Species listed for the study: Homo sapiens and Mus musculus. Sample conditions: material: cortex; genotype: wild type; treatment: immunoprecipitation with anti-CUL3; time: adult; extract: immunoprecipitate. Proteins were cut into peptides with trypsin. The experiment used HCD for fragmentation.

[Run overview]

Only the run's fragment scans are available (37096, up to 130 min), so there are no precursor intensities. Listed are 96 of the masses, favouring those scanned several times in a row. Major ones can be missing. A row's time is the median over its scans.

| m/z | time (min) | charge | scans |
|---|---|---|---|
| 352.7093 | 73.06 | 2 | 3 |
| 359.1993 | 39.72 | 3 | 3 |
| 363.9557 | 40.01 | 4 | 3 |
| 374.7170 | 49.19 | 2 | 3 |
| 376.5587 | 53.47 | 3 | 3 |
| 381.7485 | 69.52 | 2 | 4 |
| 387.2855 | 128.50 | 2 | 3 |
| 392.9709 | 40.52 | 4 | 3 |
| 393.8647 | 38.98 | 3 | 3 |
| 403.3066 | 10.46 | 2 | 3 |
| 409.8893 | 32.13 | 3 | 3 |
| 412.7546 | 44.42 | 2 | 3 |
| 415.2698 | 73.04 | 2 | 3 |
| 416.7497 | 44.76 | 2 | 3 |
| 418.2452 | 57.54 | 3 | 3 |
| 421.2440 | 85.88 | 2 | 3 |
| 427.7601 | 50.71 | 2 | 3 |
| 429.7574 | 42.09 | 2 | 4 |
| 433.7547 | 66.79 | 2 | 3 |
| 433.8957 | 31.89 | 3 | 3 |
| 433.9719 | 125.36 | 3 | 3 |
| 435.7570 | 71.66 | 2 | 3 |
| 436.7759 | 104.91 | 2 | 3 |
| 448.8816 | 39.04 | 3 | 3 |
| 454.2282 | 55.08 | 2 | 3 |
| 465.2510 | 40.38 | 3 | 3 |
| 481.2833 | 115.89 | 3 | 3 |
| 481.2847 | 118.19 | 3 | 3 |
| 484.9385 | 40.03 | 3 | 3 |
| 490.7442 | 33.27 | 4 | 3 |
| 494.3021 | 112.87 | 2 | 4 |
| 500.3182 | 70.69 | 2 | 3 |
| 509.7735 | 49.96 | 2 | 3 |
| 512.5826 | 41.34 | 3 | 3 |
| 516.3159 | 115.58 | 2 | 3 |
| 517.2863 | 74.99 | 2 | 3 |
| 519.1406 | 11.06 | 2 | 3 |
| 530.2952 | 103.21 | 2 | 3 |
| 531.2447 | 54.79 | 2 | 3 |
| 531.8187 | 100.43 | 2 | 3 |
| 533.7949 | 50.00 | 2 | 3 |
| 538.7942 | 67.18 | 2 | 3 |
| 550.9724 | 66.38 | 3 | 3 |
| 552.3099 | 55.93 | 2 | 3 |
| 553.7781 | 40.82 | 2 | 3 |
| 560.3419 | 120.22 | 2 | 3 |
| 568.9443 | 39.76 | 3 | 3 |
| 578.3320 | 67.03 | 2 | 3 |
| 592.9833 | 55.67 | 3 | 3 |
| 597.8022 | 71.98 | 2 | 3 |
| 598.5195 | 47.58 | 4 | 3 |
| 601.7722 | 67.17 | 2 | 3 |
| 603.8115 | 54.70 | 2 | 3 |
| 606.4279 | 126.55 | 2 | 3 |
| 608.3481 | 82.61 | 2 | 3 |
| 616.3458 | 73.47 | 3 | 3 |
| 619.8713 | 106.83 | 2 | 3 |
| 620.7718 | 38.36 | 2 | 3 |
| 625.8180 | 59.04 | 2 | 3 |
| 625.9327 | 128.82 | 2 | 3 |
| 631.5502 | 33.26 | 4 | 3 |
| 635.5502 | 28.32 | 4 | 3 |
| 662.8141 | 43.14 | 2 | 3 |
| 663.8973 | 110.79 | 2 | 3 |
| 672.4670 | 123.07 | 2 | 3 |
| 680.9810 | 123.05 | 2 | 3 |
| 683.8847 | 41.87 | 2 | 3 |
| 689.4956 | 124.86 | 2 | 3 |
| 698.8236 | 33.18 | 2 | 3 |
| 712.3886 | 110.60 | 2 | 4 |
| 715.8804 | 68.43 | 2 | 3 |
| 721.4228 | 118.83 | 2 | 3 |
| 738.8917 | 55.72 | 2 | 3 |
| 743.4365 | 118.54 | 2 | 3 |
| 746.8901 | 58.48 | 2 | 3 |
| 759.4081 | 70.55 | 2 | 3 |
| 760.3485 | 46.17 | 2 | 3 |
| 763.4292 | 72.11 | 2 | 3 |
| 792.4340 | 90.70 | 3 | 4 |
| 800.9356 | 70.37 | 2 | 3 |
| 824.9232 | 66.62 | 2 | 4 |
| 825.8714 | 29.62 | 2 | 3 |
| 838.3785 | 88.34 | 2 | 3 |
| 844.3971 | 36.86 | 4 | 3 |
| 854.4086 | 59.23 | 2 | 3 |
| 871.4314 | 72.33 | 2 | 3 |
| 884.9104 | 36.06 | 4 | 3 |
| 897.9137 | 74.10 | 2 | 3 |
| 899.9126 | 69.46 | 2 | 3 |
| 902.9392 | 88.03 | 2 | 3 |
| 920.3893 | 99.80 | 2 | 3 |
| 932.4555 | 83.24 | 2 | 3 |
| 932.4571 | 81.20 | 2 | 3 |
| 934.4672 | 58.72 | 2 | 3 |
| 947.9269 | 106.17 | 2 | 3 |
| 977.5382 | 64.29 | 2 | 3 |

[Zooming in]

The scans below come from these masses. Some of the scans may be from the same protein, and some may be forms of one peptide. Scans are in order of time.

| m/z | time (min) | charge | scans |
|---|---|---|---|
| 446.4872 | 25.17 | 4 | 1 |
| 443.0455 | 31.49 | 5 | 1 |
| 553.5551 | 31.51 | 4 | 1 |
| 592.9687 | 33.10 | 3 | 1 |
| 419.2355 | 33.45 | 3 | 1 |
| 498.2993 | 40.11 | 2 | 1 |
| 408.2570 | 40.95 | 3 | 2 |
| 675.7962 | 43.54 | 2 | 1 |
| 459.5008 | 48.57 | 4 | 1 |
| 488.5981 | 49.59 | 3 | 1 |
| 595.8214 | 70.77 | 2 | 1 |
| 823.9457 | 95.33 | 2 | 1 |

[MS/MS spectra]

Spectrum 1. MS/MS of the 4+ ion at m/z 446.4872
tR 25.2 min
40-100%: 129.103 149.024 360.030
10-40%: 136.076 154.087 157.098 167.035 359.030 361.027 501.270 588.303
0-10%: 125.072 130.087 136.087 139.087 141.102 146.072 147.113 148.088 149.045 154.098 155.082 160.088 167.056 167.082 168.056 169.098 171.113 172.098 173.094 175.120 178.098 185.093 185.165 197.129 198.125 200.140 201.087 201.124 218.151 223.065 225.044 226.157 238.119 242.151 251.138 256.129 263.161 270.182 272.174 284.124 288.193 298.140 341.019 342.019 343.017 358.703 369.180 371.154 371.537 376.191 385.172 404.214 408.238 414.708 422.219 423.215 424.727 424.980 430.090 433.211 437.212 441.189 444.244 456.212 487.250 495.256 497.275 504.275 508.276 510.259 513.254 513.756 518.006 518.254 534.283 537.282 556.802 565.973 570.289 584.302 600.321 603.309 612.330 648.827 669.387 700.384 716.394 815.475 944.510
First choice: SPAEAKSPAEVKSPGEAK [0.99]
Protein: Neurofilament heavy polypeptide (Nefh, P19246)
Annotated peaks: 147.113 [y1], 218.151 [y2], 404.214 [y4], 501.270 [y5], 251.138 [y5(2+)], 588.303 [y6], 716.394 [y7], 358.703 [y7(2+)], 815.475 [y8], 408.238 [y8(2+)], 944.510 [y9], 508.276 [y10(2+)], 556.802 [y11(2+)], 371.537 [y11(3+)], 600.321 [y12(2+)], 565.973 [y17(3+)], 424.727 [y17(4+)], 185.093 [b2], 256.129 [b3], 385.172 [b4], 456.212 [b5], 584.302 [b6], 534.283 [b11(2+)], 129.103 [y1-H2O], 130.087 [y1-NH3], 200.140 [y2-H2O], 201.124 [y2-NH3], 570.289 [y6-H2O], 167.082 [b2-H2O], 238.119 [b3-H2O], 376.191 [b8-NH3(2+)], 157.098 [a2], 424.980 [y17(4+) iso1]

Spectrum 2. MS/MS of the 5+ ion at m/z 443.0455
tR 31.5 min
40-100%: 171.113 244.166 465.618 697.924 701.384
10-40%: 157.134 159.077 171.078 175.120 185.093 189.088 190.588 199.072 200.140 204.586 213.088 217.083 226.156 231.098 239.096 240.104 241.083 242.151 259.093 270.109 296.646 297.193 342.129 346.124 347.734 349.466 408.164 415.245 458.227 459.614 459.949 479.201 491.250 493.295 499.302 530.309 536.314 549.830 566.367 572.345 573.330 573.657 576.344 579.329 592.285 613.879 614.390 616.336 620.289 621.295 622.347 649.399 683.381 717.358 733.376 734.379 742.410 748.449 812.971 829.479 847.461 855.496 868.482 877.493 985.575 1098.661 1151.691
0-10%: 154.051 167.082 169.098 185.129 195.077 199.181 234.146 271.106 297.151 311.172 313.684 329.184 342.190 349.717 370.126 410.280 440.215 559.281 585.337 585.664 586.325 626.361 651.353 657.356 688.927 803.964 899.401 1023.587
First choice: AVASEEETPAKLGVKEEAKPK [0.99]
Protein: Neurofilament heavy polypeptide (Nefh, P19246)
Annotated peaks: 244.166 [y2], 572.345 [y5], 701.384 [y6], 829.479 [y7], 415.245 [y7(2+)], 985.575 [y9], 493.295 [y9(2+)], 1098.661 [y10], 549.830 [y10(2+)], 613.879 [y11(2+)], 649.399 [y12(2+)], 697.924 [y13(2+)], 465.618 [y13(3+)], 748.449 [y14(2+)], 499.302 [y14(3+)], 812.971 [y15(2+)], 877.493 [y16(2+)], 585.337 [y16(3+)], 657.356 [y18(3+)], 171.113 [b2], 242.151 [b3], 329.184 [b4], 458.227 [b5], 226.156 [y2-H2O], 683.381 [y6-H2O], 342.190 [y6-H2O(2+)], 688.927 [y13-H2O(2+)], 803.964 [y15-H2O(2+)], 868.482 [y16-H2O(2+)], 311.172 [b4-H2O], 440.215 [b5-H2O], 159.077 [int(AS)], 169.098 [int(PA)], 189.088 [int(SE-CO)], 199.072 [int(SE-H2O)], 200.140 [int(AK)], 213.088 [int(ET-H2O)], 217.083 [int(SE)], 231.098 [int(ET)], 241.083 [int(EE-H2O)], 259.093 [int(EE)], 297.193 [int(PAK)], 346.124 [int(SEE)], 410.280 [int(PAKL)], 566.367 [int(PAKLGV)]

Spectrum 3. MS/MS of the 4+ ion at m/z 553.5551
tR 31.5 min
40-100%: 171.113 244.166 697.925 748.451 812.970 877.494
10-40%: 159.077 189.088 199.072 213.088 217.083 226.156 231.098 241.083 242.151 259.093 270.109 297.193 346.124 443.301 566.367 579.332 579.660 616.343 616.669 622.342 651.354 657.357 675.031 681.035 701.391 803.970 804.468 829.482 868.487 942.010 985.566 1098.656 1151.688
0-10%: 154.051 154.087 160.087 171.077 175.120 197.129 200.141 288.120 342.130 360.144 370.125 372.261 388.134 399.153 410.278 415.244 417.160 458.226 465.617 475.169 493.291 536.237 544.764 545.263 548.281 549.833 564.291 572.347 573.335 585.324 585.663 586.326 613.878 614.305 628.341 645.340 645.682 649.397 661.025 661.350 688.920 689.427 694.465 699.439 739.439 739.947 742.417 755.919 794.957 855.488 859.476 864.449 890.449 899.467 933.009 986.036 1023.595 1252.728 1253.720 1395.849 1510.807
The same neutral mass as scan 2, in a different charge state and at about the same time. Recurring here: that scan's y12(2+), y13(2+), y13(3+), y14(2+), y15(2+), y16(2+), y16(3+) and y18(3+).
First choice: AVASEEETPAKLGVKEEAKPK [0.99]
Protein: Neurofilament heavy polypeptide (Nefh, P19246)
Annotated peaks: 244.166 [y2], 372.261 [y3], 443.301 [y4], 572.347 [y5], 701.391 [y6], 829.482 [y7], 415.244 [y7(2+)], 985.566 [y9], 493.291 [y9(2+)], 1098.656 [y10], 549.833 [y10(2+)], 613.878 [y11(2+)], 649.397 [y12(2+)], 697.925 [y13(2+)], 465.617 [y13(3+)], 748.451 [y14(2+)], 812.970 [y15(2+)], 877.494 [y16(2+)], 585.324 [y16(3+)], 942.010 [y17(2+)], 628.341 [y17(3+)], 657.357 [y18(3+)], 681.035 [y19(3+)], 171.113 [b2], 242.151 [b3], 458.226 [b5], 1510.807 [b15], 755.919 [b15(2+)], 226.156 [y2-H2O], 688.920 [y13-H2O(2+)], 739.439 [y14-H2O(2+)], 739.947 [y14-NH3(2+)], 803.970 [y15-H2O(2+)], 804.468 [y15-NH3(2+)], 868.487 [y16-H2O(2+)], 933.009 [y17-H2O(2+)], 159.077 [int(AS)], 189.088 [int(SE-CO)], 199.072 [int(SE-H2O)], 200.141 [int(AK)], 213.088 [int(ET-H2O)], 217.083 [int(SE)], 231.098 [int(ET)], 241.083 [int(EE-H2O)], 259.093 [int(EE)], 270.109 [int(ASE-H2O)], 288.120 [int(ASE)], 297.193 [int(PAK)], 342.130 [int(EET-H2O)], 346.124 [int(SEE)], 360.144 [int(EET)], 370.125 [int(EEE-H2O)], 388.134 [int(EEE)], 410.278 [int(PAKL)], 417.160 [int(ASEE)], 475.169 [int(SEEE)], 566.367 [int(PAKLGV)], 585.663 [y16(3+) iso1], 689.427 [y13-H2O(2+) iso1]

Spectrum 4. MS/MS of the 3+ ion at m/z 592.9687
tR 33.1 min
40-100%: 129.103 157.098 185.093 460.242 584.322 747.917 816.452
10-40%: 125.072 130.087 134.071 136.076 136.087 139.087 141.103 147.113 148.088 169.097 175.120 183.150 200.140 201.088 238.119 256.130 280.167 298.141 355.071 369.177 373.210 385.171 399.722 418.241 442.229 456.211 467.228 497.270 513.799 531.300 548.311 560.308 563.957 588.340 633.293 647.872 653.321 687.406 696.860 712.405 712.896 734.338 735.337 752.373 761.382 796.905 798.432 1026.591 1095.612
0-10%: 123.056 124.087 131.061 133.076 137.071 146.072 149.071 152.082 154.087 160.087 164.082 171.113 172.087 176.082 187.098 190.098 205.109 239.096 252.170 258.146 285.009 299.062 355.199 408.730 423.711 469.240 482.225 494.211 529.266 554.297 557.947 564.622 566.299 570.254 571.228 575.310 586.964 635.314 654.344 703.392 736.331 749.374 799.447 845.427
First choice: SPAEAKS(ph)PIEVKSPEK [0.99]
Protein: Neurofilament heavy polypeptide (Nefh, P19246)
Annotated peaks: 147.113 [y1], 373.210 [y3], 460.242 [y4], 588.340 [y5], 687.406 [y6], 816.452 [y7], 408.730 [y7(2+)], 1026.591 [y9], 513.799 [y9(2+)], 696.860 [y12(2+)], 761.382 [y13(2+)], 796.905 [y14(2+)], 845.427 [y15(2+)], 563.957 [y15(3+)], 185.093 [b2], 256.130 [b3], 385.171 [b4], 456.211 [b5], 129.103 [y1-H2O], 130.087 [y1-NH3], 258.146 [y2-H2O], 355.199 [y3-H2O], 442.229 [y4-H2O], 798.432 [y7-H2O], 399.722 [y7-H2O(2+)], 1095.612 [y10-H3PO4], 548.311 [y10-H3PO4(2+)], 647.872 [y12-H3PO4(2+)], 712.405 [y13-H3PO4(2+)], 752.373 [y13-H2O(2+)], 747.917 [y14-H3PO4(2+)], 238.119 [b3-H2O], 566.299 [b6-H2O], 653.321 [b7-H3PO4], 157.098 [a2], 560.308 [parent-H3PO4(3+)], 586.964 [parent-H2O(3+)], 141.103 [int(PA-CO)], 169.097 [int(PA)], 200.140 [int(AK)], 201.088 [int(AE)], 298.141 [int(PAE)], 369.177 [int(PAEA)]

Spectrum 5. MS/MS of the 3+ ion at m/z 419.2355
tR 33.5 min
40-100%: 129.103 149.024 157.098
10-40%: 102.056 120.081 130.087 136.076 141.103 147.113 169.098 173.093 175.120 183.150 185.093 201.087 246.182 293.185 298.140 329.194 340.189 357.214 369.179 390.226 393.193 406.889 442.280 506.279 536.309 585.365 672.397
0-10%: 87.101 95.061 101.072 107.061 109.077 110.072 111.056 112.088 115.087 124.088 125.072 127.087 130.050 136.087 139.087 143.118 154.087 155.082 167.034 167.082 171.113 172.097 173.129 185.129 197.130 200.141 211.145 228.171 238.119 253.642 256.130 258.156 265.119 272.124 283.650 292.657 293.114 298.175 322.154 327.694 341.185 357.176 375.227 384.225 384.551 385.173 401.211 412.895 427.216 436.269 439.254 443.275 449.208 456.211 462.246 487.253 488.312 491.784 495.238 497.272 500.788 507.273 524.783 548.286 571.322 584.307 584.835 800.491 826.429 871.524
Compared with scan 4, this peptide measures about 521.20 Da lighter. Shared peaks include that scan's b2, b3, b4, b5 and y1. Moved by the same mass, divided by the ion's charge: scan 4's y12(2+) to 436.269 (y8(2+) here), y13(2+) to 500.788 (y9(2+) here), y14(2+) to 536.309 (y10(2+) here), y15(2+) to 584.835 (y11(2+) here), y15(3+) to 390.226 (y11(3+) here).
First choice: SPAEAKSPIEVK [0.99]
Protein: Neurofilament heavy polypeptide (Nefh, P19246)
Annotated peaks: 147.113 [y1], 246.182 [y2], 375.227 [y3], 488.312 [y4], 585.365 [y5], 293.185 [y5(2+)], 672.397 [y6], 800.491 [y7], 871.524 [y8], 436.269 [y8(2+)], 500.788 [y9(2+)], 536.309 [y10(2+)], 584.835 [y11(2+)], 390.226 [y11(3+)], 185.093 [b2], 256.130 [b3], 385.173 [b4], 456.211 [b5], 584.307 [b6], 292.657 [b6(2+)], 129.103 [y1-H2O], 130.087 [y1-NH3], 228.171 [y2-H2O], 357.214 [y3-H2O], 327.694 [y6-H2O(2+)], 491.784 [y9-H2O(2+)], 167.082 [b2-H2O], 238.119 [b3-H2O], 283.650 [b6-H2O(2+)], 157.098 [a2], 357.176 [a4], 272.124 [int(AEA)], 298.140 [int(PAE)], 298.175 [int(SPI)], 340.189 [int(PIE)], 369.179 [int(PAEA)], 384.225 [int(AKSP)], 439.254 [int(PIEV)], 497.272 [int(PAEAK)], 102.056 [E immonium]

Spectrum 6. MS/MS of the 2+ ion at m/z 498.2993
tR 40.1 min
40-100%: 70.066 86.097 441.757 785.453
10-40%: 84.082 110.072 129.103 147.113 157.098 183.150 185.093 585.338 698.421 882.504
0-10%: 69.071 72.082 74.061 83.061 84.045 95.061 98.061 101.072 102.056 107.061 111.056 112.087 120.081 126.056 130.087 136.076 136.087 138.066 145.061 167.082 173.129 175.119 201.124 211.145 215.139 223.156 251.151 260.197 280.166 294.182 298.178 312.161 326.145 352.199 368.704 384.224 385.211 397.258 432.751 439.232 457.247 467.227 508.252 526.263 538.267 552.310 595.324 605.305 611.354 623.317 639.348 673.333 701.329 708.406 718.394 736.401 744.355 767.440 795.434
First choice: IPSISTHIK [0.99]
Protein: Neurofilament heavy polypeptide (Nefh, P19246)
Annotated peaks: 147.113 [y1], 260.197 [y2], 397.258 [y3], 585.338 [y5], 698.421 [y6], 785.453 [y7], 882.504 [y8], 441.757 [y8(2+)], 211.145 [b2], 298.178 [b3], 736.401 [b7], 368.704 [b7(2+)], 129.103 [y1-H2O], 130.087 [y1-NH3], 767.440 [y7-H2O], 384.224 [y7-H2O(2+)], 432.751 [y8-H2O(2+)], 280.166 [b3-H2O], 718.394 [b7-H2O], 183.150 [a2], 708.406 [a7], 157.098 [int(PS-CO)], 167.082 [int(PS-H2O)], 173.129 [int(SI-CO)], 185.093 [int(PS)], 201.124 [int(SI)], 326.145 [int(STH)], 385.211 [int(PSIS)], 439.232 [int(ISTH)], 623.317 [int(PSISTH)], 70.066 [P immonium], 74.061 [T immonium], 84.082 [K-NH3 immonium], 86.097 [L/I immonium], 110.072 [H immonium]
Probable second peptide in the scan: HLTDAYFK, 2+, precursor 497.75. Ions: 251.151 [b2], 294.182 [y2], 352.199 [b3], 457.247 [y3], 467.227 [b4], 538.267 [b5], 701.329 [b6], 744.355 [y6]

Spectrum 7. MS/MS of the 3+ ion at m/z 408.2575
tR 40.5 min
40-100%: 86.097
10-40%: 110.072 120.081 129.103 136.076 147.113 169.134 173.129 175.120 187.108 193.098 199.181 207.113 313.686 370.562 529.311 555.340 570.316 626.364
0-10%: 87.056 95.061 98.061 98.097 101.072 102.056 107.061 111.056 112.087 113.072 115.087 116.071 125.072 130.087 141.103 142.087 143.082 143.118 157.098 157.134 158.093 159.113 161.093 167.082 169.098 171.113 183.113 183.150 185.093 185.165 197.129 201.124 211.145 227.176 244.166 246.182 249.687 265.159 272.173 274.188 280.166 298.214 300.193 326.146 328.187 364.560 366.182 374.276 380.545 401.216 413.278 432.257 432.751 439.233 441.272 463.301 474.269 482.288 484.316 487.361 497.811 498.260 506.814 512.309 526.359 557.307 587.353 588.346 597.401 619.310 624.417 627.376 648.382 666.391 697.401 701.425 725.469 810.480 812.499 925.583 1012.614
Compared with scan 6, the neutral mass is about 227.17 Da heavier. Shared peaks include scan 6's b2 and y1. Moved by the same mass: that scan's y2 to 487.361 (y4 here), y3 to 624.417 (y5 here), y5 to 812.499 (y7 here), y6 to 925.583 (y8 here), y7 to 1012.614 (y9 here).
First choice: IPSISTHIKVK [0.99]
Protein: Neurofilament heavy polypeptide (Nefh, P19246)
Annotated peaks: 147.113 [y1], 246.182 [y2], 374.276 [y3], 487.361 [y4], 624.417 [y5], 725.469 [y6], 812.499 [y7], 925.583 [y8], 463.301 [y8(2+)], 1012.614 [y9], 506.814 [y9(2+)], 555.340 [y10(2+)], 370.562 [y10(3+)], 211.145 [b2], 129.103 [y1-H2O], 130.087 [y1-NH3], 497.811 [y9-H2O(2+)], 280.166 [b3-H2O], 183.150 [a2], 326.146 [int(STH)], 439.233 [int(ISTH)], 86.097 [L/I immonium], 110.072 [H immonium]

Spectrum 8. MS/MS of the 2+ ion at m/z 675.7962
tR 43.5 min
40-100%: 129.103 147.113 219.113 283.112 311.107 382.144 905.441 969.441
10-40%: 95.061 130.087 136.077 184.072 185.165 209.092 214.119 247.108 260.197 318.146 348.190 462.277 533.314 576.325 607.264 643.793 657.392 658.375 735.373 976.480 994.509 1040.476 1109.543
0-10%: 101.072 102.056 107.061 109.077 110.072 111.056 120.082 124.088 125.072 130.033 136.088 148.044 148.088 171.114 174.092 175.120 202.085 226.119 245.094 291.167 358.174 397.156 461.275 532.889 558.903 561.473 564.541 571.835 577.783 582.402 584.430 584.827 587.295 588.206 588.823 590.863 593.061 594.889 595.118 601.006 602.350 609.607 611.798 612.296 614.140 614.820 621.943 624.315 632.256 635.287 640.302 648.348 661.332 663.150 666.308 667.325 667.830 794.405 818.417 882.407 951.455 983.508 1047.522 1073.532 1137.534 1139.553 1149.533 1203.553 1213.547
First choice: M(ox)YASM(ox)SDC(cam)LIK [0.99]
Protein: Mitochondrial glutamate carrier 1 (Slc25a22, Q9D6M3)
Annotated peaks: 147.113 [y1], 260.197 [y2], 533.314 [y4], 735.373 [y6], 882.407 [y7], 969.441 [y8], 1040.476 [y9], 311.107 [b2], 382.144 [b3], 129.103 [y1-H2O], 130.087 [y1-NH3], 905.441 [y8-CH4SO], 976.480 [y9-CH4SO], 247.108 [b2-CH4SO], 318.146 [b3-CH4SO], 283.112 [a2], 643.793 [parent-CH4SO(2+)], 136.077 [Y immonium]

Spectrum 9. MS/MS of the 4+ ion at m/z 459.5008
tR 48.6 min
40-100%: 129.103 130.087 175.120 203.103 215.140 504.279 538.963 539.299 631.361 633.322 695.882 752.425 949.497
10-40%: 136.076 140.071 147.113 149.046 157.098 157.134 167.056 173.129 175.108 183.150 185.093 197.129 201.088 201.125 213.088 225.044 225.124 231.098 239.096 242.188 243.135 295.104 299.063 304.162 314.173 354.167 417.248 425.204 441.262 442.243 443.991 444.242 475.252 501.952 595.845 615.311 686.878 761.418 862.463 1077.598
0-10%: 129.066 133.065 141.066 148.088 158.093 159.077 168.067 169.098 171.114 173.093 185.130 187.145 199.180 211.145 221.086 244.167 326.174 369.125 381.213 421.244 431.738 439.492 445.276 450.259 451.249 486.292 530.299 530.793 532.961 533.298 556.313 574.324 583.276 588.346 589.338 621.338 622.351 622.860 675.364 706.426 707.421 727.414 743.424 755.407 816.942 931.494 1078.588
First choice: TTELEALKSTKESLER [0.99]
Protein: Neurofilament heavy polypeptide (Nefh, P19246)
Annotated peaks: 175.120 [y1], 304.162 [y2], 417.248 [y3], 504.279 [y4], 633.322 [y5], 761.418 [y6], 381.213 [y6(2+)], 862.463 [y7], 431.738 [y7(2+)], 949.497 [y8], 475.252 [y8(2+)], 1077.598 [y9], 539.299 [y9(2+)], 595.845 [y10(2+)], 631.361 [y11(2+)], 421.244 [y11(3+)], 695.882 [y12(2+)], 752.425 [y13(2+)], 501.952 [y13(3+)], 816.942 [y14(2+)], 203.103 [b2], 158.093 [y1-NH3], 615.311 [y5-H2O], 931.494 [y8-H2O], 530.299 [y9-H2O(2+)], 622.351 [y11-H2O(2+)], 686.878 [y12-H2O(2+)], 743.424 [y13-H2O(2+)], 185.093 [b2-H2O], 175.108 [a2], 157.134 [int(AL-CO)], 173.093 [int(EA-CO)], 173.129 [int(SL-CO)], 185.130 [int(AL)], 201.088 [int(EA)], 201.125 [int(SL)], 213.088 [int(TE-H2O)], 215.140 [int(EL-CO)], 225.124 [int(EL-H2O)], 231.098 [int(TE)], 242.188 [int(LK)], 243.135 [int(EL)], 314.173 [int(LEA)], 445.276 [int(KSTK)]

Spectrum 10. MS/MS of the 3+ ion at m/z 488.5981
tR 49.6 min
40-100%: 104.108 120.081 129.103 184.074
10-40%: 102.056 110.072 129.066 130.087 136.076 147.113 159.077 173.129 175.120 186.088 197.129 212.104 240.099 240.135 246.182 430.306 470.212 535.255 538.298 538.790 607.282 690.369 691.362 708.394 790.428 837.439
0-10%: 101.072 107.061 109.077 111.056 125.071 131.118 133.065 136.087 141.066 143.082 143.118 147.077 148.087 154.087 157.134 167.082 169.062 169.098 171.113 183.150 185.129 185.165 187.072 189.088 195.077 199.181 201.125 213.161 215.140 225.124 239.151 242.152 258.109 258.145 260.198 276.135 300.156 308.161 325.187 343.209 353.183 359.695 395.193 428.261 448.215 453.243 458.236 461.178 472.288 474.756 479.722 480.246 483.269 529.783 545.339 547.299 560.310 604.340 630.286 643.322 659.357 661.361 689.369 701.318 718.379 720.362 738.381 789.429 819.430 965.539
First choice: EQIQKEYDALVK [0.99]
Protein: Unconventional myosin-VI (Myo6, Q64331)
Annotated peaks: 147.113 [y1], 246.182 [y2], 430.306 [y4], 708.394 [y6], 837.439 [y7], 965.539 [y8], 483.269 [y8(2+)], 547.299 [y9(2+)], 258.109 [b2], 129.103 [y1-H2O], 130.087 [y1-NH3], 691.362 [y6-NH3], 819.430 [y7-H2O], 474.756 [y8-NH3(2+)], 538.298 [y9-H2O(2+)], 538.790 [y9-NH3(2+)], 659.357 [y11-NH3(2+)], 240.099 [b2-H2O], 353.183 [b3-H2O], 738.381 [b6-H2O], 102.056 [a1], 300.156 [int(DAL)], 101.072 [Q immonium], 136.076 [Y immonium]

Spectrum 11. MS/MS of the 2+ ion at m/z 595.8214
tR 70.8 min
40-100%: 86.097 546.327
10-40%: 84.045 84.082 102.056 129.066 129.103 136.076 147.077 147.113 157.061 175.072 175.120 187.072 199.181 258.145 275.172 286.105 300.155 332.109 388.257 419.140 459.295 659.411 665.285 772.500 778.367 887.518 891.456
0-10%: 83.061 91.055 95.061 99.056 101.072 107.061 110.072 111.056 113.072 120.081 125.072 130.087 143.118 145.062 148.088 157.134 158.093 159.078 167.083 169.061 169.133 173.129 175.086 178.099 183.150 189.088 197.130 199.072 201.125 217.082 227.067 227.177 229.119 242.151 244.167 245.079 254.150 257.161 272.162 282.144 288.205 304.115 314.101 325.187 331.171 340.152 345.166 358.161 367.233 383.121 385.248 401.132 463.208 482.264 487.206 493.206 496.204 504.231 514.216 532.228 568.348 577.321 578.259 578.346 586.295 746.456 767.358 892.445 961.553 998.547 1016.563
First choice: SSEDLLSALQK [0.99]
Protein: Unconventional myosin-VI (Myo6, Q64331)
Annotated peaks: 147.113 [y1], 275.172 [y2], 388.257 [y3], 459.295 [y4], 546.327 [y5], 659.411 [y6], 772.500 [y7], 887.518 [y8], 1016.563 [y9], 175.072 [b2], 304.115 [b3], 419.140 [b4], 532.228 [b5], 129.103 [y1-H2O], 130.087 [y1-NH3], 257.161 [y2-H2O], 258.145 [y2-NH3], 998.547 [y9-H2O], 157.061 [b2-H2O], 286.105 [b3-H2O], 401.132 [b4-H2O], 514.216 [b5-H2O], 147.077 [a2], 504.231 [a5], 159.078 [int(SA)], 173.129 [int(LS-CO)], 189.088 [int(SE-CO)], 199.072 [int(SE-H2O)], 199.181 [int(LL-CO)], 201.125 [int(LS)], 217.082 [int(SE)], 227.067 [int(ED-H2O)], 227.177 [int(LL)], 229.119 [int(DL)], 242.151 [int(LQ)], 245.079 [int(ED)], 254.150 [int(LSA-H2O)], 272.162 [int(LSA)], 314.101 [int(SED-H2O)], 332.109 [int(SED)], 340.152 [int(EDL-H2O)], 358.161 [int(EDL)], 385.248 [int(LLSA)], 84.045 [E-H2O immonium], 84.082 [K-NH3 immonium], 86.097 [L/I immonium], 101.072 [Q immonium], 102.056 [E immonium]

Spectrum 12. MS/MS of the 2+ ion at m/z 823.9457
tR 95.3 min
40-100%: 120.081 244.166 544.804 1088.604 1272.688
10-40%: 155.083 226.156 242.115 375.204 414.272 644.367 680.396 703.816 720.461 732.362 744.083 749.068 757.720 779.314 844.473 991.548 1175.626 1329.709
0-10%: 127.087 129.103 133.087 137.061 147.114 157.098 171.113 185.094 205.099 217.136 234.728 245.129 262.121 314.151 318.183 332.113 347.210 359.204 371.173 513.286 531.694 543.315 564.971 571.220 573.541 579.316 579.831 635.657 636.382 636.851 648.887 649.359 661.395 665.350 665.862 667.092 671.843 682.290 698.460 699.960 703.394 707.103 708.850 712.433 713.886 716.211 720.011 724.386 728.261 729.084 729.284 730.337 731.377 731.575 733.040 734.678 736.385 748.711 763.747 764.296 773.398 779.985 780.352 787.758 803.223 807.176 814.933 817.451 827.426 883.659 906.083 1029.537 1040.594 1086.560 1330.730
First choice: IGFGPSPFSLTEGLPK [0.99]
Protein: Neurofilament heavy polypeptide (Nefh, P19246)
Annotated peaks: 147.114 [y1], 244.166 [y2], 414.272 [y4], 543.315 [y5], 644.367 [y6], 844.473 [y8], 991.548 [y9], 1088.604 [y10], 544.804 [y10(2+)], 1175.626 [y11], 1272.688 [y12], 636.851 [y12(2+)], 1329.709 [y13], 171.113 [b2], 318.183 [b3], 375.204 [b4], 129.103 [y1-H2O], 226.156 [y2-H2O], 579.316 [y11-H2O(2+)], 1086.560 [b11-H2O], 347.210 [a4], 814.933 [parent-H2O(2+)], 127.087 [int(GP-CO)], 155.083 [int(GP)], 157.098 [int(PS-CO)], 185.094 [int(PS)], 205.099 [int(GF)], 217.136 [int(PF-CO)], 242.115 [int(GPS)], 245.129 [int(PF)], 262.121 [int(GFG)], 120.081 [F immonium]

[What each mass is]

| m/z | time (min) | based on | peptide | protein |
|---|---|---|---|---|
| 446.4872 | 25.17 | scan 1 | SPAEAKSPAEVKSPGEAK | Nefh |
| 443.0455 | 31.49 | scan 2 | AVASEEETPAKLGVKEEAKPK | Nefh |
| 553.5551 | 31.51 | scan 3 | AVASEEETPAKLGVKEEAKPK | Nefh |
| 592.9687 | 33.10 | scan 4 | SPAEAKS(ph)PIEVKSPEK | Nefh |
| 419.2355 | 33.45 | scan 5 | SPAEAKSPIEVK | Nefh |
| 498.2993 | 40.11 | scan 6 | IPSISTHIK | Nefh |
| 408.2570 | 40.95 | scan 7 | IPSISTHIKVK | Nefh |
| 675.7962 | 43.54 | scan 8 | M(ox)YASM(ox)SDC(cam)LIK | Slc25a22 |
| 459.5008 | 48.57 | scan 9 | TTELEALKSTKESLER | Nefh |
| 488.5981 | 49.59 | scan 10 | EQIQKEYDALVK | Myo6 |
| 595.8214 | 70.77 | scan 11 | SSEDLLSALQK | Myo6 |
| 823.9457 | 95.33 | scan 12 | IGFGPSPFSLTEGLPK | Nefh |

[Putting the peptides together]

- Scans 1, 2, 3, 4, 5, 6, 7, 9 and 12: 8 peptides of Neurofilament heavy polypeptide (Nefh, P19246). These scans cover residues 327-342, 411-437, 667-684, 757-772 and 962-982 of its 1090 residues.
- Scans 10 and 11: 2 peptides of Unconventional myosin-VI (Myo6, Q64331). These scans cover residues 893-915 of its 1262 residues.